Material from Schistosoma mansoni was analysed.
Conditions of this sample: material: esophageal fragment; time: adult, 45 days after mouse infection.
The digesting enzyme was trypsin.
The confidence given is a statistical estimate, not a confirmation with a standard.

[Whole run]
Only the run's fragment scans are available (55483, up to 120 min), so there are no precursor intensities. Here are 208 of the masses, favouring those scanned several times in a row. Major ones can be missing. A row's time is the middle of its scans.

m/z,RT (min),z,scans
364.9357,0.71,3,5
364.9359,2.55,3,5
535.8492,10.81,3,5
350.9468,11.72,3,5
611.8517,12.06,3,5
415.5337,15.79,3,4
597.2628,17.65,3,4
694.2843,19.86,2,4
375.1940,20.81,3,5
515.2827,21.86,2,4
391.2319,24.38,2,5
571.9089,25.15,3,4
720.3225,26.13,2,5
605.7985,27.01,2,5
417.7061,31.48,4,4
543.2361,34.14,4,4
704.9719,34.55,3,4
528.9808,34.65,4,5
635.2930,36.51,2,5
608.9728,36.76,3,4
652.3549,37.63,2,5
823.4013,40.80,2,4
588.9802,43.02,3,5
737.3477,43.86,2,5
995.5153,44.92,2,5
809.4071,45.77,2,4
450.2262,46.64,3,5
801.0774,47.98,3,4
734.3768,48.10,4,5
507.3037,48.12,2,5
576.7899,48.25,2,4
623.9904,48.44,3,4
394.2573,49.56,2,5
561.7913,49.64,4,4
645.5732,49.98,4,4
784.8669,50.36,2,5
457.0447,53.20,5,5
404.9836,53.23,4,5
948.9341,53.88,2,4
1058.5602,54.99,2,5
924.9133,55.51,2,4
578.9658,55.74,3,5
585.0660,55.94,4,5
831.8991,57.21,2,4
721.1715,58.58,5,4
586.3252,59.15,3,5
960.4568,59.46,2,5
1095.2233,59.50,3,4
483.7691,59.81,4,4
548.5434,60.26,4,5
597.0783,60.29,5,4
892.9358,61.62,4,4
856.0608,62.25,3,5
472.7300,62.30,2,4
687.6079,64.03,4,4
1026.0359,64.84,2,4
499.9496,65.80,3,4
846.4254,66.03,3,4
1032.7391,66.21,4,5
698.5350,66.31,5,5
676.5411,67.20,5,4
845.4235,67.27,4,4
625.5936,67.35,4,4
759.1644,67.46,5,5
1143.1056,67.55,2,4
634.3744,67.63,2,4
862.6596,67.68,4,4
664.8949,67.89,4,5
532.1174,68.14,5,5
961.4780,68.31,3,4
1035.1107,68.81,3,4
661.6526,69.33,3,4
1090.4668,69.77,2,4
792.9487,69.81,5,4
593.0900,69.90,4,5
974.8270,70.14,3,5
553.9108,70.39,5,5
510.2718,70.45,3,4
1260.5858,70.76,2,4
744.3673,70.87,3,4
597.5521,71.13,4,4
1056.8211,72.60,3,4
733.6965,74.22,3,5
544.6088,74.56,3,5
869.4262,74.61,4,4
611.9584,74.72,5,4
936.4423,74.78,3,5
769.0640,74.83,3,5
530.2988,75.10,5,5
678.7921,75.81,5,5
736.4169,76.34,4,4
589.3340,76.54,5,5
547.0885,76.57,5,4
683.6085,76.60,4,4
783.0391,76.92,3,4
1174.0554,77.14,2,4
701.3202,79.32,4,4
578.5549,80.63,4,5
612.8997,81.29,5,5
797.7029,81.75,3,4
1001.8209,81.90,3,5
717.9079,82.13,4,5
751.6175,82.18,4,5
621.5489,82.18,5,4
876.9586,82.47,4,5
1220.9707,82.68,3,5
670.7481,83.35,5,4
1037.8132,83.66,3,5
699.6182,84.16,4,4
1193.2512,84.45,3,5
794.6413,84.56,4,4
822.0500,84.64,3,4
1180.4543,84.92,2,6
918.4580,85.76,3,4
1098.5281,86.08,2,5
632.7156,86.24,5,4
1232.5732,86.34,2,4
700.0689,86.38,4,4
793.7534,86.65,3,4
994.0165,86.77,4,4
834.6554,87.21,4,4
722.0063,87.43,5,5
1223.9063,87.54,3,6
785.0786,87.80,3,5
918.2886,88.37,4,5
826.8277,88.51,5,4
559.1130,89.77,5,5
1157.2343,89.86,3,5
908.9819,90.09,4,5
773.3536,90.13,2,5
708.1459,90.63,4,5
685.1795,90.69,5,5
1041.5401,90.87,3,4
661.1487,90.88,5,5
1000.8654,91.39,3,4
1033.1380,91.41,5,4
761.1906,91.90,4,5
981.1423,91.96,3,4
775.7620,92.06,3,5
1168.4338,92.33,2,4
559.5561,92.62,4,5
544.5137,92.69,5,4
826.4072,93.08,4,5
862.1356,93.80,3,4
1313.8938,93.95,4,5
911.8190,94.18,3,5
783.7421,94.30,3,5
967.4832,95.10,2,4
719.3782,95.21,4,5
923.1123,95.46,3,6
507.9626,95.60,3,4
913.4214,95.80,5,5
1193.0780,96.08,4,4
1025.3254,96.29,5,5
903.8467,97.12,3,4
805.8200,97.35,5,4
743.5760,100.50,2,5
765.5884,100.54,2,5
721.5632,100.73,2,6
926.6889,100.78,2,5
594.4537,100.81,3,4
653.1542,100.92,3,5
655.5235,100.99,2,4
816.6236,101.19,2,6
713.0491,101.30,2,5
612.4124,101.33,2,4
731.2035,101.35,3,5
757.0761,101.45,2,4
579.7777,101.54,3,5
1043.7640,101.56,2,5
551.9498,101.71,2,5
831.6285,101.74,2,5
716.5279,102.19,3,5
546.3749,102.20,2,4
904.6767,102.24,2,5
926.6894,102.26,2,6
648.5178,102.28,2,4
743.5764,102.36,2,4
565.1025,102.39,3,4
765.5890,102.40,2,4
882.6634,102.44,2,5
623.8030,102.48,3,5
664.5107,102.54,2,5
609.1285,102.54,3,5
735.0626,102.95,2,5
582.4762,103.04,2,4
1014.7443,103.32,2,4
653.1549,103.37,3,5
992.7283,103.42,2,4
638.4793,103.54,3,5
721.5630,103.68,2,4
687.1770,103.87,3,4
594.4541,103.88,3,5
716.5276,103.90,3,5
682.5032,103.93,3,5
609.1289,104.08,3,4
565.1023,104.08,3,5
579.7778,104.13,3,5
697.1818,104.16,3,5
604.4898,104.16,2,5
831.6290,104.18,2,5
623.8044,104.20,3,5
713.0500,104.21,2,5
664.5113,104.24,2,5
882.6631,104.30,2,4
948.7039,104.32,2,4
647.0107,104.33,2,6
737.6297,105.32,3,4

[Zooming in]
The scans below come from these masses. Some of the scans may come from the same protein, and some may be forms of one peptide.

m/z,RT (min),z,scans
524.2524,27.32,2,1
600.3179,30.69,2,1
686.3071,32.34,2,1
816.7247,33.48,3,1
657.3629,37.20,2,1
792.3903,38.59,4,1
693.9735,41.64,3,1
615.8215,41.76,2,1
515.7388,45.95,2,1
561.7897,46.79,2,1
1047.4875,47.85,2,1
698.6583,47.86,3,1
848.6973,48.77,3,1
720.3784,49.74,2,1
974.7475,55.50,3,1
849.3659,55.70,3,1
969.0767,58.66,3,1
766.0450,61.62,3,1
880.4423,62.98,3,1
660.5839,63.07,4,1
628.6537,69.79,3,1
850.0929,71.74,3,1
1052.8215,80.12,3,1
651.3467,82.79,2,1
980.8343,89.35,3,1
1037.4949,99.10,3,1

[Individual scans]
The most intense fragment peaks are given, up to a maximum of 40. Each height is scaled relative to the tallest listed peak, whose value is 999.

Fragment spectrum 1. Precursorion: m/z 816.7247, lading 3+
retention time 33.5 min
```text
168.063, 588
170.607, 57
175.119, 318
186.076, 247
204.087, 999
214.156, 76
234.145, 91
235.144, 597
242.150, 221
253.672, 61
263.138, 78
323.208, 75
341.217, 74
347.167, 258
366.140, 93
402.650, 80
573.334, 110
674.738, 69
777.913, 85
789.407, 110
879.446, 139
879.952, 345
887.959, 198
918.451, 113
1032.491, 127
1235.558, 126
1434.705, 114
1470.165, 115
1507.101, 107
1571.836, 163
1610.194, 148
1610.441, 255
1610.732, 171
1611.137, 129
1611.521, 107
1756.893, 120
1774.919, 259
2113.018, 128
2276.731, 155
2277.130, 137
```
Explained peaks:
ion	m/z
ox HexNAc	204.087
ox HexNAc-2H2O	168.063
y1	175.119
Y1	1774.919
y3	347.167
ox HexNAc-H2O	186.076
b2	242.150
Y1 2+	887.959
Y0	1571.836
y9	1032.491
y8	918.451
y7	789.407
y5	573.334
ox HexHexNAc	366.140
a2	214.156
b3-H2O	323.208
b3	341.217
Likeliest peptide: QLVAKNESELIGDR with an N-glycan of about 876 Da, composition not settled
P(correct): 90%
From: Collagen IV NC1 domain-containing protein (A0A5K4EZW0)

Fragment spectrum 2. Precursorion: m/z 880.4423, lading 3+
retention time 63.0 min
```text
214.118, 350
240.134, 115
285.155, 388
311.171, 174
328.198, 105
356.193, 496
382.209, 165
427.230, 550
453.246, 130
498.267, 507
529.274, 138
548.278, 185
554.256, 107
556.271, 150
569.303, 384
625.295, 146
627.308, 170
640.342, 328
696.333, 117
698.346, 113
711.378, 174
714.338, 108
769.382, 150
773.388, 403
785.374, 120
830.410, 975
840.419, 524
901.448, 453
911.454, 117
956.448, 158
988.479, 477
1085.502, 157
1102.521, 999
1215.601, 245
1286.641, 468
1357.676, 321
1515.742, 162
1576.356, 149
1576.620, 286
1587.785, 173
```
Explained peaks:
ion	m/z
y12	1102.521
y9	830.410
b6	427.230
b7	498.267
b5	356.193
y11	988.479
y14	1286.641
y10	901.448
y8	773.388
b4	285.155
b8	569.303
b3	214.118
b9	640.342
y15	1357.676
y13	1215.601
y6	548.278
b10	711.378
y17	1515.742
y12-NH3	1085.502
b12	911.454
a5	328.198
Likeliest peptide: AAAAAAAAAAAEAAASAAAINSAGPQGGTSAR
P(correct): 99%
From: Putative small nuclear ribonucleoprotein U1a,U2b (G4VK63)

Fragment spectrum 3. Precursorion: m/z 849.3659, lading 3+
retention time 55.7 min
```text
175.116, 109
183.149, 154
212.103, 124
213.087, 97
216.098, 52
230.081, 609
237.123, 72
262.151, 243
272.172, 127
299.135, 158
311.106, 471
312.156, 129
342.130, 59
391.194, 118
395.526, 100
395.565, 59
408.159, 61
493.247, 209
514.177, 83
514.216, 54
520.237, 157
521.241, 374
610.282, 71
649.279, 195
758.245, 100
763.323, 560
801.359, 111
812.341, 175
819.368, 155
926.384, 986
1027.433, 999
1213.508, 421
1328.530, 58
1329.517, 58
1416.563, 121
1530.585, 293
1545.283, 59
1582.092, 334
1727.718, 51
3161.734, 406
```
Explained peaks: none
Likeliest peptide: no confident match

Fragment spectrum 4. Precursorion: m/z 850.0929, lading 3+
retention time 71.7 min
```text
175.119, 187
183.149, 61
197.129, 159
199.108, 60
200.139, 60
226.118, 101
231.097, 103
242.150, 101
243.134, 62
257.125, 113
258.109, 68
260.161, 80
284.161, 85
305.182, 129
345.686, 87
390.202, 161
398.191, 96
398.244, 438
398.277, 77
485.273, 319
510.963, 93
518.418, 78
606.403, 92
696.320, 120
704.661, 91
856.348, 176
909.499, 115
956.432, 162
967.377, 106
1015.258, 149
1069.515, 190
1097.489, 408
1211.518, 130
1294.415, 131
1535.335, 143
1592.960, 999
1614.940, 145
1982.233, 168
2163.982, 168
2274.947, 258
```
Explained peaks:
ion	m/z
y9	1097.489
b9	1069.515
y7	856.348
b8	956.432
y3	305.182
y6	696.320
y8-NH3	967.377
b2	231.097
y2-H2O	200.139
Likeliest peptide: TEQEKNPEILLGVLQC(cam)FDESAK
P(correct): 90%
From: non-specific serine/threonine protein kinase (A0A3Q0KR59)

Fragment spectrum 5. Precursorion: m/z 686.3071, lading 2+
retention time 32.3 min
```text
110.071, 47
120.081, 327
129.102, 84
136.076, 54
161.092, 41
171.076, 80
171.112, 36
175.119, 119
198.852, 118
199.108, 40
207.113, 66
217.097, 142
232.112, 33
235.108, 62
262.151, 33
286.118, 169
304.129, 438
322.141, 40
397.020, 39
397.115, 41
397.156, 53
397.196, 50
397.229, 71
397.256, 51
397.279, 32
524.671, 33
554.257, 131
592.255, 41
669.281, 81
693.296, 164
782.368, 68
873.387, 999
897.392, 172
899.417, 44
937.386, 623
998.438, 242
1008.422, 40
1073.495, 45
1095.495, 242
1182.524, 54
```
Explained peaks:
ion	m/z
y7-CH4SO	873.387
y7	937.386
b3-H2O	304.129
imm F	120.081
y5	693.296
b2-H2O	217.097
y1	175.119
a2	207.113
b2	235.108
y4	592.255
b3	322.141
Likeliest peptide: FSSLPM(ox)TQC(cam)ER
P(correct): 95%
From: Collagen IV NC1 domain-containing protein (A0A5K4EZW0)
Further peaks fit a co-eluting peptide: TSSPTDIDYESR (2+), giving y2 262.151, y4 554.257, y5 669.281, y6 782.368, y7 897.392, y8 998.438, y9 1095.495, y10 1182.524

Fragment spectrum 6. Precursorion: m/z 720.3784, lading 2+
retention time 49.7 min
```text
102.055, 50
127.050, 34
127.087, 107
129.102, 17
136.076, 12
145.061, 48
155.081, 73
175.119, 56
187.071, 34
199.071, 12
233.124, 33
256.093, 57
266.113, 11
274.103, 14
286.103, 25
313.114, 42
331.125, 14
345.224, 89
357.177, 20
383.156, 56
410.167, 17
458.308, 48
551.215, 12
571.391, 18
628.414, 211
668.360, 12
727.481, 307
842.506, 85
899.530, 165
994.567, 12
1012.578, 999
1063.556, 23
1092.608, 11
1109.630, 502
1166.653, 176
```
Explained peaks:
ion	m/z
y10	1012.578
y11	1109.630
y7	727.481
y6	628.414
y12	1166.653
y9	899.530
int. GP-CO	127.087
y3	345.224
y8	842.506
int. GP	155.081
b3-H2O	256.093
y1	175.119
int. PP(ox)GD	383.156
imm E	102.055
y4	458.308
b2	145.061
b4-H2O	313.114
b2-H2O	127.050
int. EG	187.071
int. P(ox)GD	286.103
y5	571.391
b5-H2O	410.167
b4	331.125
b3	274.103
y10-H2O	994.567
y11-NH3	1092.608
Likeliest peptide: GSEGPP(ox)GDVGLIGLR
P(correct): 90%
From: Collagen IV NC1 domain-containing protein (A0A5K4EZW0)

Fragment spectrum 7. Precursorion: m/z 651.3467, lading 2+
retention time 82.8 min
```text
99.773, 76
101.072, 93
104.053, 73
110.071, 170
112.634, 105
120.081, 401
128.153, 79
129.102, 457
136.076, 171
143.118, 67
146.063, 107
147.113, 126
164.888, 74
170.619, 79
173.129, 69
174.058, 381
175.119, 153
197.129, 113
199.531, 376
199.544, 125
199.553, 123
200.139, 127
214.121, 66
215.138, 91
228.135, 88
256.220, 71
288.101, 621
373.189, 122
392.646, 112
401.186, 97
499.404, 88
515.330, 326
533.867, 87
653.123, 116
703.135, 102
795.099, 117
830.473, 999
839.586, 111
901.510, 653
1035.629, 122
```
Explained peaks:
ion	m/z
y7	830.473
y8	901.510
b2	288.101
b1	174.058
y4	515.330
y1	175.119
int. NL-CO	200.139
a3	373.189
a1	146.063
b3	401.186
int. NL	228.135
imm M	104.053
Likeliest peptide: (ac)-MNLASIDNILR
P(correct): 99%
From: Ribosomal RNA-processing protein 40 (A0A5K4F1R8)

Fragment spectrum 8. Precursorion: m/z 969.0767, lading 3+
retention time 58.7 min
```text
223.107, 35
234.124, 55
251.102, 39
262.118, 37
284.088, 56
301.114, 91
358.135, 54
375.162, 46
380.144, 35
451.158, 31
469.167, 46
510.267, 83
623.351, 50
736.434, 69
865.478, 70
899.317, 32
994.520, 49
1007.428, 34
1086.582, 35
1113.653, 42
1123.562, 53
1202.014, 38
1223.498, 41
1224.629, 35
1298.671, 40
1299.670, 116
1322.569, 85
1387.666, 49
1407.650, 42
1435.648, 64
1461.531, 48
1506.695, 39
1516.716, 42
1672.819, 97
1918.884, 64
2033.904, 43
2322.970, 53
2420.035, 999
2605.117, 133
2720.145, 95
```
Explained peaks:
ion	m/z
y19	2420.035
y21	2605.117
y13	1672.819
y22	2720.145
b3	301.114
y4	510.267
y7	865.478
y6	736.434
y15	1918.884
b3-NH3	284.088
b4	358.135
y18	2322.970
y9	1123.562
y5	623.351
y11	1387.666
y8	994.520
b5-NH3	469.167
y16	2033.904
y12	1516.716
y19-NH3 2+	1202.014
Likeliest peptide: GQDGQPC(cam)EDMDREYTEEELISFTR
P(correct): 99%
From: Collagen IV NC1 domain-containing protein (A0A5K4EZW0)

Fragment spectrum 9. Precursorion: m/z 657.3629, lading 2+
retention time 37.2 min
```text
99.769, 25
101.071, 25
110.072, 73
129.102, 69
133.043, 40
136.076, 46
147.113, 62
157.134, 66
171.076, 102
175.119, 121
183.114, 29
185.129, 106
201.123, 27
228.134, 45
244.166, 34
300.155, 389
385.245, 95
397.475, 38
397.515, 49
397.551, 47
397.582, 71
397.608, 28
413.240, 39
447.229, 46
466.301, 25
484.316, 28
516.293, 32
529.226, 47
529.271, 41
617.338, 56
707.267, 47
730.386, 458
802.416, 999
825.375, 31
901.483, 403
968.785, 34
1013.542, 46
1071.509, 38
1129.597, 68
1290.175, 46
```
Explained peaks:
ion	m/z
y7	802.416
y8	901.483
b3	300.155
y1	175.119
b2	185.129
a4	385.245
y10	1129.597
a2	157.134
b4	413.240
y4	516.293
imm Q	101.071
Likeliest peptide: LADLVATNQNVR
P(correct): 98%
From: Nucleoporin NDC1 (A0A5K4F9X1)

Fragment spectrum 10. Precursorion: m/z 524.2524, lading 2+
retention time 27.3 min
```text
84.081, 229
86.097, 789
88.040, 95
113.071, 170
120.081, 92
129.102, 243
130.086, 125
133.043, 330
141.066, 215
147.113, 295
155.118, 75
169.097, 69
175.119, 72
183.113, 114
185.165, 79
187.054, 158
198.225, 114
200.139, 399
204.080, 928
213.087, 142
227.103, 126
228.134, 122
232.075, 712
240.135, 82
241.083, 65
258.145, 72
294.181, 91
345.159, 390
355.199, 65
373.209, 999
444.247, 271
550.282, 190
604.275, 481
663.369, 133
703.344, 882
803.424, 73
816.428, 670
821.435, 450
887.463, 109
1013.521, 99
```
Explained peaks:
ion	m/z
y3	373.209
a2	204.080
y6	703.344
imm L/I	86.097
b2	232.075
y7	816.428
y5	604.275
b3	345.159
a1	133.043
y1	147.113
y4	444.247
y1-H2O	129.102
imm K-NH3	84.081
int. PE	227.103
y1-NH3	130.086
y8	887.463
y2-H2O	258.145
int. AP	169.097
y3-H2O	355.199
Likeliest peptide: C(cam)AIVC(cam)APEK
P(correct): 99%
From: Collagen IV NC1 domain-containing protein (A0A5K4EZW0)

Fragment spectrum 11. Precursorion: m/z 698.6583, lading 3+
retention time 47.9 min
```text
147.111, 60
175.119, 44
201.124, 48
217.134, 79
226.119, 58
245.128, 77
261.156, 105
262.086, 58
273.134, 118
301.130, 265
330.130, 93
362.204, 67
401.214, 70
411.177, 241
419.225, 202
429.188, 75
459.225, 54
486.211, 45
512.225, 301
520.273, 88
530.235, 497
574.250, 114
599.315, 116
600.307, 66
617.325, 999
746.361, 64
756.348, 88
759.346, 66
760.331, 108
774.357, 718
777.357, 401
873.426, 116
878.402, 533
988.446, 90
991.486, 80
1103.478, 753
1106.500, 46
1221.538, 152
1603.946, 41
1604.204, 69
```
Explained peaks:
ion	m/z
y6	617.325
b9	1103.478
b6	774.357
y8	878.402
b4	530.235
y7	777.357
b4-H2O	512.225
b2	301.130
b3-H2O	411.177
y4	419.225
y11	1221.538
a2	273.134
b7	873.426
y6-H2O	599.315
int. PFVDD	574.250
y7-NH3	760.331
y2	261.156
int. VDD	330.130
b8	988.446
b6-H2O	756.348
y5	520.273
y9	991.486
int. PF-CO	217.134
int. PF	245.128
b3	429.188
y4-H2O	401.214
y3	362.204
y7-H2O	759.346
a6	746.361
y1	147.111
int. TC(cam)	262.086
int. PFVD	459.225
b8-NH3 2+	486.211
Likeliest peptide: HYQTPFVDDLTC(cam)PTGTNK
P(correct): 99%
From: Collagen IV NC1 domain-containing protein (A0A5K4EZW0)

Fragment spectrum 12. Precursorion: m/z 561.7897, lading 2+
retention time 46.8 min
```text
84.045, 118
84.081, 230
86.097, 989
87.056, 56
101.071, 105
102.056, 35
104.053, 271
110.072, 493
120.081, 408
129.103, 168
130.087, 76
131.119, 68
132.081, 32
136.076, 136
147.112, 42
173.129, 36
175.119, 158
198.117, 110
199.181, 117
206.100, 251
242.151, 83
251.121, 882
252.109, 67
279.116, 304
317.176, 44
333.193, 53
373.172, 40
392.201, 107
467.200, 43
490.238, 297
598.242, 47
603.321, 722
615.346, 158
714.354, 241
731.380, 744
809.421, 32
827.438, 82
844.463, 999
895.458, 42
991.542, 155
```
Explained peaks:
ion	m/z
y7	844.463
imm L/I	86.097
a2	251.121
y6	731.380
y5	603.321
imm F	120.081
b2	279.116
y4	490.238
imm M	104.053
y6-NH3	714.354
y1	175.119
y8	991.542
imm Q-NH3	84.045
b3	392.201
imm Q	101.071
int. LQ	242.151
y7-NH3	827.438
imm N	87.056
Likeliest peptide: MFLQLNNSR
P(correct): 99%
From: OCIA domain-containing protein (G4VJT4)

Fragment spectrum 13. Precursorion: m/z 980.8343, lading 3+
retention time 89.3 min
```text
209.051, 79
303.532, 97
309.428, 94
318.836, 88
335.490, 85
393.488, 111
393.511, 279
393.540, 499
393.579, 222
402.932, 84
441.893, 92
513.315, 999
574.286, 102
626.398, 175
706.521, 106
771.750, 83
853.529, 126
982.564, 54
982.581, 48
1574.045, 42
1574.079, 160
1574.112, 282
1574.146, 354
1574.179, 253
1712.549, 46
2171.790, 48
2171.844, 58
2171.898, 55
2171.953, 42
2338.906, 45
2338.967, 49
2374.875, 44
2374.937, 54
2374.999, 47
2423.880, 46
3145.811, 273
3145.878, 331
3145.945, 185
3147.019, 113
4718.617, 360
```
Explained peaks:
ion	m/z
y4	513.315
y5	626.398
y7	853.529
int. PLEAY	574.286
y8	982.564
Likeliest peptide: FSTGINFPLEAYEFDNLENILPLQR
P(correct): 60%
From: EF-hand domain-containing protein (A0A5K4F161), if the peptide is right

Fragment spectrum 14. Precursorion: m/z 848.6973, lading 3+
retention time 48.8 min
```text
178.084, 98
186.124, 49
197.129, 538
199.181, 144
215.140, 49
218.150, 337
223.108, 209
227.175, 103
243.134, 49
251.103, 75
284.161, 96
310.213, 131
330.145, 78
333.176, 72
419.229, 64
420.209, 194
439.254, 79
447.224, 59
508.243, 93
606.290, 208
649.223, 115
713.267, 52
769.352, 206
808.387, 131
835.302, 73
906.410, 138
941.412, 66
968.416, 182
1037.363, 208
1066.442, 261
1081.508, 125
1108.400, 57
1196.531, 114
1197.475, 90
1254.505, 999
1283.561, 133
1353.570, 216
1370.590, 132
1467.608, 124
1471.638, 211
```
Explained peaks:
ion	m/z
y10	1254.505
int. PV	197.129
y2	218.150
y8	1066.442
y11	1353.570
a2	223.108
y5	606.290
y6	769.352
y4	420.209
y7	906.410
int. PVI	310.213
y12	1467.608
int. SPV	284.161
y9	1197.475
int. PVIE	439.254
b3-H2O	330.145
b2	251.103
y3	333.176
a4	419.229
b4	447.224
int. IE	243.134
int. IE-CO	215.140
Likeliest peptide: YSPVIEC(cam)NNNVGMC(cam)HYWSDAK
P(correct): 99%
From: Collagen IV NC1 domain-containing protein (A0A5K4EZW0)

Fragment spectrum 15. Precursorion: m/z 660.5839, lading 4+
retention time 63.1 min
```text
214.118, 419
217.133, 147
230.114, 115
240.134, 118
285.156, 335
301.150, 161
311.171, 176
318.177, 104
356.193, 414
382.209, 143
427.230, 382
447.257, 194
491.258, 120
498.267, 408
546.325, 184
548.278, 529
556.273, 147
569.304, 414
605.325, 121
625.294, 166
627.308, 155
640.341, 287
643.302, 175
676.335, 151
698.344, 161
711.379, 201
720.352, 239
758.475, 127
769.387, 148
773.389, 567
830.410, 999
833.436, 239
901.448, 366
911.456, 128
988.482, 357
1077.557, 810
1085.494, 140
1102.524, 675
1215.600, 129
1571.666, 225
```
Same neutral mass as scan 2, at another charge and at about the same time. Shared peaks include that scan's b12, y6, y8, y9, y10, y11, y12 and y13.
Explained peaks:
ion	m/z
y9	830.410
y12	1102.524
y8	773.389
y6	548.278
b3	214.118
b5	356.193
b8	569.304
b7	498.267
b6	427.230
y10	901.448
y11	988.482
b4	285.156
b9	640.341
b10	711.379
int. AAAS	301.150
y7	676.335
y12-NH3	1085.494
y13	1215.600
b12	911.456
y5	491.258
int. AAS	230.114
Likeliest peptide: AAAAAAAAAAAEAAASAAAINSAGPQGGTSAR
P(correct): 99%
From: Putative small nuclear ribonucleoprotein U1a,U2b (G4VK63)
Further peaks fit a co-eluting peptide: ASGSSSAILQPFLDSTVGNK (3+), giving y3 318.177, y6 605.325, y7 720.352, y8 833.436, y10 1077.557

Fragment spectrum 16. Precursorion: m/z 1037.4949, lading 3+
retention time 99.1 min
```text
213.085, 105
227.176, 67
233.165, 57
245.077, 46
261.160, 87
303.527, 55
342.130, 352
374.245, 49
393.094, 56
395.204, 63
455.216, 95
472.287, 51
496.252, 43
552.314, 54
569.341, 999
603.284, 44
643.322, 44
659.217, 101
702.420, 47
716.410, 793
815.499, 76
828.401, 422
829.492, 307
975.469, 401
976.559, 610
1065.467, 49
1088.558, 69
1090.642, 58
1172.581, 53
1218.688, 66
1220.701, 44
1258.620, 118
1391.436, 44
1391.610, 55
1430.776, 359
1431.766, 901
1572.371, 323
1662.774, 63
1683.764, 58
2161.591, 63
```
Explained peaks:
ion	m/z
y7	828.401
y8	975.469
y11-CH4SO	1258.620
b7	815.499
y9	1088.558
b2	227.176
y3	395.204
b3	374.245
b6	702.420
y5	643.322
y4	496.252
Likeliest peptide: ILFLTNLPDDSDEAMLSM(ox)LFGQFTGYR
P(correct): 55%
Alternative assignments: ILFLTNLPDDSDEAM(ox)LSMLFGQFTGYR - 35%
The site of the modification is ambiguous.
From: Putative small nuclear ribonucleoprotein U1a,U2b (G4VK63)

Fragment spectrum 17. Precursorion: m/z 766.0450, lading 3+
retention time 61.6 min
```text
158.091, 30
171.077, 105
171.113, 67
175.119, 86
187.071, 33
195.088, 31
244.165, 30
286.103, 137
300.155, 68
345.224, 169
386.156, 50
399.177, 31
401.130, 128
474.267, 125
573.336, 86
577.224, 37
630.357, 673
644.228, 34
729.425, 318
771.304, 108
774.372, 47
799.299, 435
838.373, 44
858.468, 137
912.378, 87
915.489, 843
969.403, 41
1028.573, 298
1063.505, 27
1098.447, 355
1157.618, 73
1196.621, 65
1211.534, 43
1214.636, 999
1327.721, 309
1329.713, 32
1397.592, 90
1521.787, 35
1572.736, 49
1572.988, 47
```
Explained peaks:
ion	m/z
y12	1214.636
y9	915.489
y6	630.357
y7	729.425
y13	1327.721
y10	1028.573
y3	345.224
y8	858.468
int. P(ox)GD	286.103
int. P(ox)GDD	401.130
y4	474.267
int. P(ox)G	171.077
y1	175.119
y5	573.336
y11	1157.618
int. IGE	300.155
b2	171.113
y12-H2O	1196.621
b10	969.403
int. GE	187.071
int. GFGH	399.177
int. GH	195.088
y1-NH3	158.091
y21 2+	1063.505
Likeliest peptide: GLP(ox)GDDGFGHIGEIGEVGVEGLR
P(correct): 65%
From: Collagen IV NC1 domain-containing protein (A0A5K4EZW0), if the peptide is right

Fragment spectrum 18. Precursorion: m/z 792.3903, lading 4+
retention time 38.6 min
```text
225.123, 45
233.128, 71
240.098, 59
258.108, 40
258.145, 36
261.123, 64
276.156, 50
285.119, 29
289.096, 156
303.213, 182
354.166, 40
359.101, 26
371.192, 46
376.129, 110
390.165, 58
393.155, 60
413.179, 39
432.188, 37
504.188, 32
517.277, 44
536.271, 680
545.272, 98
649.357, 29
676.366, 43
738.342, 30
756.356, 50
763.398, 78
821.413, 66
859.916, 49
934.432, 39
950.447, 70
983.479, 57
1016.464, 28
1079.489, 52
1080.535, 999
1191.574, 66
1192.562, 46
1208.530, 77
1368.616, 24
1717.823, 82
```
Explained peaks:
ion	m/z
y2	303.213
y15	1717.823
y10	1208.530
y8	950.447
y7	821.413
y9	1079.489
b7-H2O	756.356
b3	371.192
b2-NH3	225.123
b3-NH3	354.166
b9-H2O	1016.464
Likeliest peptide: QLEQSTSPYLSSKPPTTIEEENTTSDKR
P(correct): 90%
From: OCIA domain-containing protein (G4VJT4)
Further peaks fit a co-eluting peptide: TNC(cam)QPGYNIPYEK (2+), giving y2 276.156, b3 376.129, b4 504.188, y4 536.271, y5 649.357, y6 763.398, y8 983.479, y9 1080.535, y11 1368.616

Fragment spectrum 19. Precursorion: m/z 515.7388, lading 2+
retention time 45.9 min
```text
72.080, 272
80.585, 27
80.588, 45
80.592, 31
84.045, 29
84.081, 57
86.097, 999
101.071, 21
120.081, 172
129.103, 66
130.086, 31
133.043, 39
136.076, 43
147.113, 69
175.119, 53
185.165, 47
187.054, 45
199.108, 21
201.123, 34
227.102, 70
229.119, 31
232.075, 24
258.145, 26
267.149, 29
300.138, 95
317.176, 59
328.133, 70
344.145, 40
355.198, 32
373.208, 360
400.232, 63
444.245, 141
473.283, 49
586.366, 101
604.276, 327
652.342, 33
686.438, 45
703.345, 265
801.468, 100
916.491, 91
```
Compared with scan 10, this peptide measures about 17.03 Da lighter. The peaks in common include scan 10's y1, y3, y4, y5 and y6. Moved by the same mass: that scan's b3 to 328.133.
Explained peaks:
ion	m/z
imm L/I	86.097
y3	373.208
y5	604.276
imm V	72.080
y6	703.345
y4	444.245
a3	300.138
int. PE	227.102
b3	328.133
y1	147.113
y1-H2O	129.103
imm K-NH3	84.081
a2	187.054
imm C(cam)	133.043
y3-H2O	355.198
y1-NH3	130.086
imm E-H2O	84.045
y2-H2O	258.145
int. C(cam)A	232.075
int. PE-CO	199.108
Likeliest peptide: C(pyrocam)AIVC(cam)APEK
P(correct): 70%
From: Collagen IV NC1 domain-containing protein (A0A5K4EZW0), if the peptide is right

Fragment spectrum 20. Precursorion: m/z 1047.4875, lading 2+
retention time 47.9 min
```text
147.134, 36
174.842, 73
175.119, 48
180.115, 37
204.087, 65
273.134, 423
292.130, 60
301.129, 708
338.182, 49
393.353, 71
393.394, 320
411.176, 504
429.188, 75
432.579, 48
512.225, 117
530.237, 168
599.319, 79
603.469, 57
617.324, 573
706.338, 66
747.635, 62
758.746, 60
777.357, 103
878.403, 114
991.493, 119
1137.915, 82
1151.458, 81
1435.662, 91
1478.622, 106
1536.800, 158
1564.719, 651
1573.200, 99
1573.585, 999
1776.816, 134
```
Same neutral mass as scan 11, at another charge and at about the same time. Shared peaks include that scan's b2, b3, b4, y6, y7, y8 and y9.
Explained peaks:
ion	m/z
b2	301.129
y14	1564.719
y6	617.324
b3-H2O	411.176
a2	273.134
b4	530.237
y16-NH3	1776.816
y9	991.493
b4-H2O	512.225
y8	878.403
y7	777.357
y6-H2O	599.319
b3	429.188
int. YQ	292.130
Likeliest peptide: HYQTPFVDDLTC(cam)PTGTNK
P(correct): 90%
From: Collagen IV NC1 domain-containing protein (A0A5K4EZW0)

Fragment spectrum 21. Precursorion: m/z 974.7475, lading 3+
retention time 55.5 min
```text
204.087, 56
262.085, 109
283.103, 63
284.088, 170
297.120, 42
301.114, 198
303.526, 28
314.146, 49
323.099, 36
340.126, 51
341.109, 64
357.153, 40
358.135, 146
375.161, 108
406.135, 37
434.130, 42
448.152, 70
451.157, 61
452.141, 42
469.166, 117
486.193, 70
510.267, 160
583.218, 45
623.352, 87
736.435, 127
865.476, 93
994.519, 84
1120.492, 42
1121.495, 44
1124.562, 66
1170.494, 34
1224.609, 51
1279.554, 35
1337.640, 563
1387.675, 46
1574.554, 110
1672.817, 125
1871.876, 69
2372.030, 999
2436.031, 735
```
Explained peaks:
ion	m/z
y19-CH4SO	2372.030
y19	2436.031
b3	301.114
b3-NH3	284.088
y4	510.267
b4	358.135
y6	736.435
y13	1672.817
b5-NH3	469.166
y7	865.476
y5	623.352
y8	994.519
b5	486.193
b4-NH3	341.109
b3-H2O	283.103
b4-H2O	340.126
y10	1224.609
y11	1387.675
Likeliest peptide: GQDGQPC(cam)EDM(ox)DREYTEEELISFTR isolated at M+1
P(correct): 65%
Alternative assignments: GQDGQP(ox)C(cam)EDMDREYTEEELISFTR isolated at M+1 - 25%
The site of the modification is ambiguous.
From: Collagen IV NC1 domain-containing protein (A0A5K4EZW0)

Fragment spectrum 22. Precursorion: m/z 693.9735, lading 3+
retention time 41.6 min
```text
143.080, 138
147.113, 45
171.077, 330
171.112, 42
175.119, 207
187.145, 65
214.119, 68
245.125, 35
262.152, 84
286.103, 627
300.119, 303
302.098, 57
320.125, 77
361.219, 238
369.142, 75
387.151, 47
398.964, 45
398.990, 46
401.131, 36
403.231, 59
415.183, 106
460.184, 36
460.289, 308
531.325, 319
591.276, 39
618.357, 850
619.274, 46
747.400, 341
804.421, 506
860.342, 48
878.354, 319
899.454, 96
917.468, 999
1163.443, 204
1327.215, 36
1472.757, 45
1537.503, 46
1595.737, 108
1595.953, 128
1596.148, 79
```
Explained peaks:
ion	m/z
y9	917.468
y6	618.357
int. GDP(ox)	286.103
y8	804.421
y7	747.400
int. P(ox)G	171.077
y5	531.325
b9	878.354
y4	460.289
int. P(ox)GE	300.119
y3	361.219
y1	175.119
b12	1163.443
int. P(ox)G-CO	143.080
b4	415.183
y9-H2O	899.454
y2	262.152
int. DGF	320.125
int. GED	302.098
b9-H2O	860.342
int. P(ox)GES	387.151
b6	619.274
b2	171.112
a6	591.276
int. DP(ox)GD	401.131
y2-NH3	245.125
Likeliest peptide: IGEDGFSGDP(ox)GDP(ox)GESAVVSR
P(correct): 70%
From: Collagen IV NC1 domain-containing protein (A0A5K4EZW0), if the peptide is right

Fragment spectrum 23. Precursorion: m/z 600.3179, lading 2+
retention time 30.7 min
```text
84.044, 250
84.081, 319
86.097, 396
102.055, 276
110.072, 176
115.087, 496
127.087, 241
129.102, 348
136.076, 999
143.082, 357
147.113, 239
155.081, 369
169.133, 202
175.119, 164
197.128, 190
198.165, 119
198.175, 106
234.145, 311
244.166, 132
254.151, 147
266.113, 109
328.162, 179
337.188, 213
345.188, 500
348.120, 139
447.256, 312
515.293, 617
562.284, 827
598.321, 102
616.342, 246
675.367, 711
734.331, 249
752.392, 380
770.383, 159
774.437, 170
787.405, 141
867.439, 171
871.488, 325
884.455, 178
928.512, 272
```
Explained peaks:
ion	m/z
y5	562.284
y6	675.367
a2	115.087
imm L/I	86.097
b2	143.082
y1-H2O	129.102
y8	871.488
imm K-NH3	84.081
y4	447.256
y2	234.145
imm E	102.055
y9	928.512
imm E-H2O	84.044
y1	147.113
y7	774.437
int. GPV	254.151
Likeliest peptide: AAEGPVLN(deam)NVSK
P(correct): 95%
From: Collagen IV NC1 domain-containing protein (A0A5K4EZW0)

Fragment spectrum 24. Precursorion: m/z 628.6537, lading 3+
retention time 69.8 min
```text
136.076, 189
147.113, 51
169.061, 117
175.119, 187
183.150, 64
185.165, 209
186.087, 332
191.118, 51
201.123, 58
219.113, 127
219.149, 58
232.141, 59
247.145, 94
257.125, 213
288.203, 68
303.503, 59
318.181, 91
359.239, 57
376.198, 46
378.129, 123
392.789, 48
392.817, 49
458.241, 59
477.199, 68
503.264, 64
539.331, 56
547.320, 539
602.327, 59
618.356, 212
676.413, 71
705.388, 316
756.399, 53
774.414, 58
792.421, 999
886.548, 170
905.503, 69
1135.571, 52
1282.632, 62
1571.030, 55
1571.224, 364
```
Explained peaks:
ion	m/z
y8	792.421
y5	547.320
b2	186.087
y7	705.388
b3	257.125
y6	618.356
y1	175.119
int. AF	219.113
int. FDD	378.129
b2-NH3	169.061
int. FV	247.145
int. AFV	318.181
y9	905.503
y2	288.203
int. VFDD	477.199
b5	503.264
y12	1282.632
b6	602.327
int. FV-CO	219.149
int. IS	201.123
y8-H2O	774.414
y3	359.239
int. AF-CO	191.118
Likeliest peptide: GQAFVVFDDISSASTALR
P(correct): 99%
From: Putative small nuclear ribonucleoprotein U1a,U2b (G4VK63)

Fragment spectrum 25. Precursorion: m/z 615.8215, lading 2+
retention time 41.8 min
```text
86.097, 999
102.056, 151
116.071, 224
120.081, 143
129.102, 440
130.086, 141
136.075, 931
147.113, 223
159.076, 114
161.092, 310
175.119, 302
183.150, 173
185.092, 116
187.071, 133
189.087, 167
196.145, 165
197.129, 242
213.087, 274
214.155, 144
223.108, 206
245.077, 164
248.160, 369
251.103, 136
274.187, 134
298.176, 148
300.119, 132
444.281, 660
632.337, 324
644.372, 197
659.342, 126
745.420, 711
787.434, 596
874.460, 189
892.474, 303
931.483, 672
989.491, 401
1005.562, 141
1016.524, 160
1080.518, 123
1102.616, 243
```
Explained peaks:
ion	m/z
imm L/I	86.097
y7	745.420
y9	931.483
y1	175.119
y6	644.372
y8	874.460
imm E	102.056
b2	187.071
a2	159.076
Likeliest peptide: GEIGETGIEGIR
P(correct): 99%
From: Collagen IV NC1 domain-containing protein (A0A5K4EZW0)
Further peaks fit a co-eluting peptide: KPLSVFDPVTK (2+), giving y1 147.113, y2 248.160, y4 444.281, b7 787.434, y8 892.474, y9 1005.562, y10 1102.616

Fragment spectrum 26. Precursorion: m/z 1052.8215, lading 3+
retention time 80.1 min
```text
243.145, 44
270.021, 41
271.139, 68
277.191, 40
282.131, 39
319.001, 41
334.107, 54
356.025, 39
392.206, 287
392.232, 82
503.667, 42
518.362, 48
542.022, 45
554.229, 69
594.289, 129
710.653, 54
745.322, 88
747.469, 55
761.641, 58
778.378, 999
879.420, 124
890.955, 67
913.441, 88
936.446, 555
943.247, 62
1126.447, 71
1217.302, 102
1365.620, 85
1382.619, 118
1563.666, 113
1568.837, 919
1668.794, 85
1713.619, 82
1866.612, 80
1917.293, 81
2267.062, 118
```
Explained peaks:
ion	m/z
y7	778.378
y9	936.446
y5	594.289
y8	879.420
y13	1382.619
b8-H2O	913.441
y13-NH3	1365.620
int. GGGV	271.139
int. SMD	334.107
b2-H2O	243.145
Likeliest peptide: LFTGYSYVMGGGVDDLVSMDLGTPSSC(cam)LSK
P(correct): 60%
From: Collagen IV NC1 domain-containing protein (A0A5K4EZW0), if the peptide is right

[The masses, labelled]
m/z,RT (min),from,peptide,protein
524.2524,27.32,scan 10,C(cam)AIVC(cam)APEK,Collagen IV NC1 domain-containing protein (A0A5K4EZW0)
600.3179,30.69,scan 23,AAEGPVLN(deam)NVSK,Collagen IV NC1 domain-containing protein (A0A5K4EZW0)
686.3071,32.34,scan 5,FSSLPM(ox)TQC(cam)ER,Collagen IV NC1 domain-containing protein (A0A5K4EZW0)
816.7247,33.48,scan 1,QLVAKNESELIGDR carrying about 876 Da of N-glycan of unsettled composition,Collagen IV NC1 domain-containing protein (A0A5K4EZW0)
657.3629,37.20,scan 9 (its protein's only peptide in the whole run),LADLVATNQNVR,Nucleoporin NDC1 (A0A5K4F9X1) (rests on one peptide)
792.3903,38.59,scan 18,QLEQSTSPYLSSKPPTTIEEENTTSDKR,OCIA domain-containing protein (G4VJT4)
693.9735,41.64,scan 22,IGEDGFSGDP(ox)GDP(ox)GESAVVSR (uncertain),"Collagen IV NC1 domain-containing protein (A0A5K4EZW0), if the peptide is right"
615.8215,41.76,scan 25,GEIGETGIEGIR,Collagen IV NC1 domain-containing protein (A0A5K4EZW0)
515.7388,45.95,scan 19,C(pyrocam)AIVC(cam)APEK (uncertain),"Collagen IV NC1 domain-containing protein (A0A5K4EZW0), if the peptide is right"
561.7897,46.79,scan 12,MFLQLNNSR,OCIA domain-containing protein (G4VJT4)
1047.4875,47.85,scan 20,HYQTPFVDDLTC(cam)PTGTNK,Collagen IV NC1 domain-containing protein (A0A5K4EZW0)
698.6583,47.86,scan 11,HYQTPFVDDLTC(cam)PTGTNK,Collagen IV NC1 domain-containing protein (A0A5K4EZW0)
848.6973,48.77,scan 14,YSPVIEC(cam)NNNVGMC(cam)HYWSDAK,Collagen IV NC1 domain-containing protein (A0A5K4EZW0)
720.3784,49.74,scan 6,GSEGPP(ox)GDVGLIGLR,Collagen IV NC1 domain-containing protein (A0A5K4EZW0)
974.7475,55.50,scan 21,GQDGQPC(cam)EDM(ox)DREYTEEELISFTR isolated at M+1 (site uncertain),Collagen IV NC1 domain-containing protein (A0A5K4EZW0)
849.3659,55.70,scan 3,no label,-
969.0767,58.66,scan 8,GQDGQPC(cam)EDMDREYTEEELISFTR,Collagen IV NC1 domain-containing protein (A0A5K4EZW0)
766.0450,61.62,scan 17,GLP(ox)GDDGFGHIGEIGEVGVEGLR (uncertain),"Collagen IV NC1 domain-containing protein (A0A5K4EZW0), if the peptide is right"
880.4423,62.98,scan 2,AAAAAAAAAAAEAAASAAAINSAGPQGGTSAR,"Putative small nuclear ribonucleoprotein U1a,U2b (G4VK63)"
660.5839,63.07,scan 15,AAAAAAAAAAAEAAASAAAINSAGPQGGTSAR,"Putative small nuclear ribonucleoprotein U1a,U2b (G4VK63)"
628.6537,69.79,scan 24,GQAFVVFDDISSASTALR,"Putative small nuclear ribonucleoprotein U1a,U2b (G4VK63)"
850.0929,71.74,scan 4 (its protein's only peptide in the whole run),TEQEKNPEILLGVLQC(cam)FDESAK,non-specific serine/threonine protein kinase (A0A3Q0KR59) (rests on one peptide)
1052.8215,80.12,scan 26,LFTGYSYVMGGGVDDLVSMDLGTPSSC(cam)LSK (uncertain),"Collagen IV NC1 domain-containing protein (A0A5K4EZW0), if the peptide is right"
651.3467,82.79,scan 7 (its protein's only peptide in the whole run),(ac)-MNLASIDNILR,Ribosomal RNA-processing protein 40 (A0A5K4F1R8) (rests on one peptide)
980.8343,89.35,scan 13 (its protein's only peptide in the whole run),FSTGINFPLEAYEFDNLENILPLQR (uncertain),"EF-hand domain-containing protein (A0A5K4F161), if the peptide is right (rests on one peptide)"
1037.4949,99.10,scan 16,ILFLTNLPDDSDEAMLSM(ox)LFGQFTGYR (site uncertain),"Putative small nuclear ribonucleoprotein U1a,U2b (G4VK63)"

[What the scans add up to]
- Scans 1, 5, 6, 8, 10, 11, 14, 20, 21, 23 and 25: 9 peptides of Collagen IV NC1 domain-containing protein (A0A5K4EZW0). These scans cover residues 40-48, 68-82, 248-271, 730-743, 983-994, 1555-1572, 1603-1613, 1713-1733 and 1757-1768 of its 1777 residues. Scans 17, 19, 22 and 26 may belong here too.
- Scans 2, 15, 16 and 24: 3 peptides of Putative small nuclear ribonucleoprotein U1a,U2b (G4VK63). These scans cover residues 101-118, 159-190 and 255-281 of its 328 residues.
- Scans 12 and 18: 2 peptides of OCIA domain-containing protein (G4VJT4). These scans cover residues 83-91 and 137-164 of its 192 residues.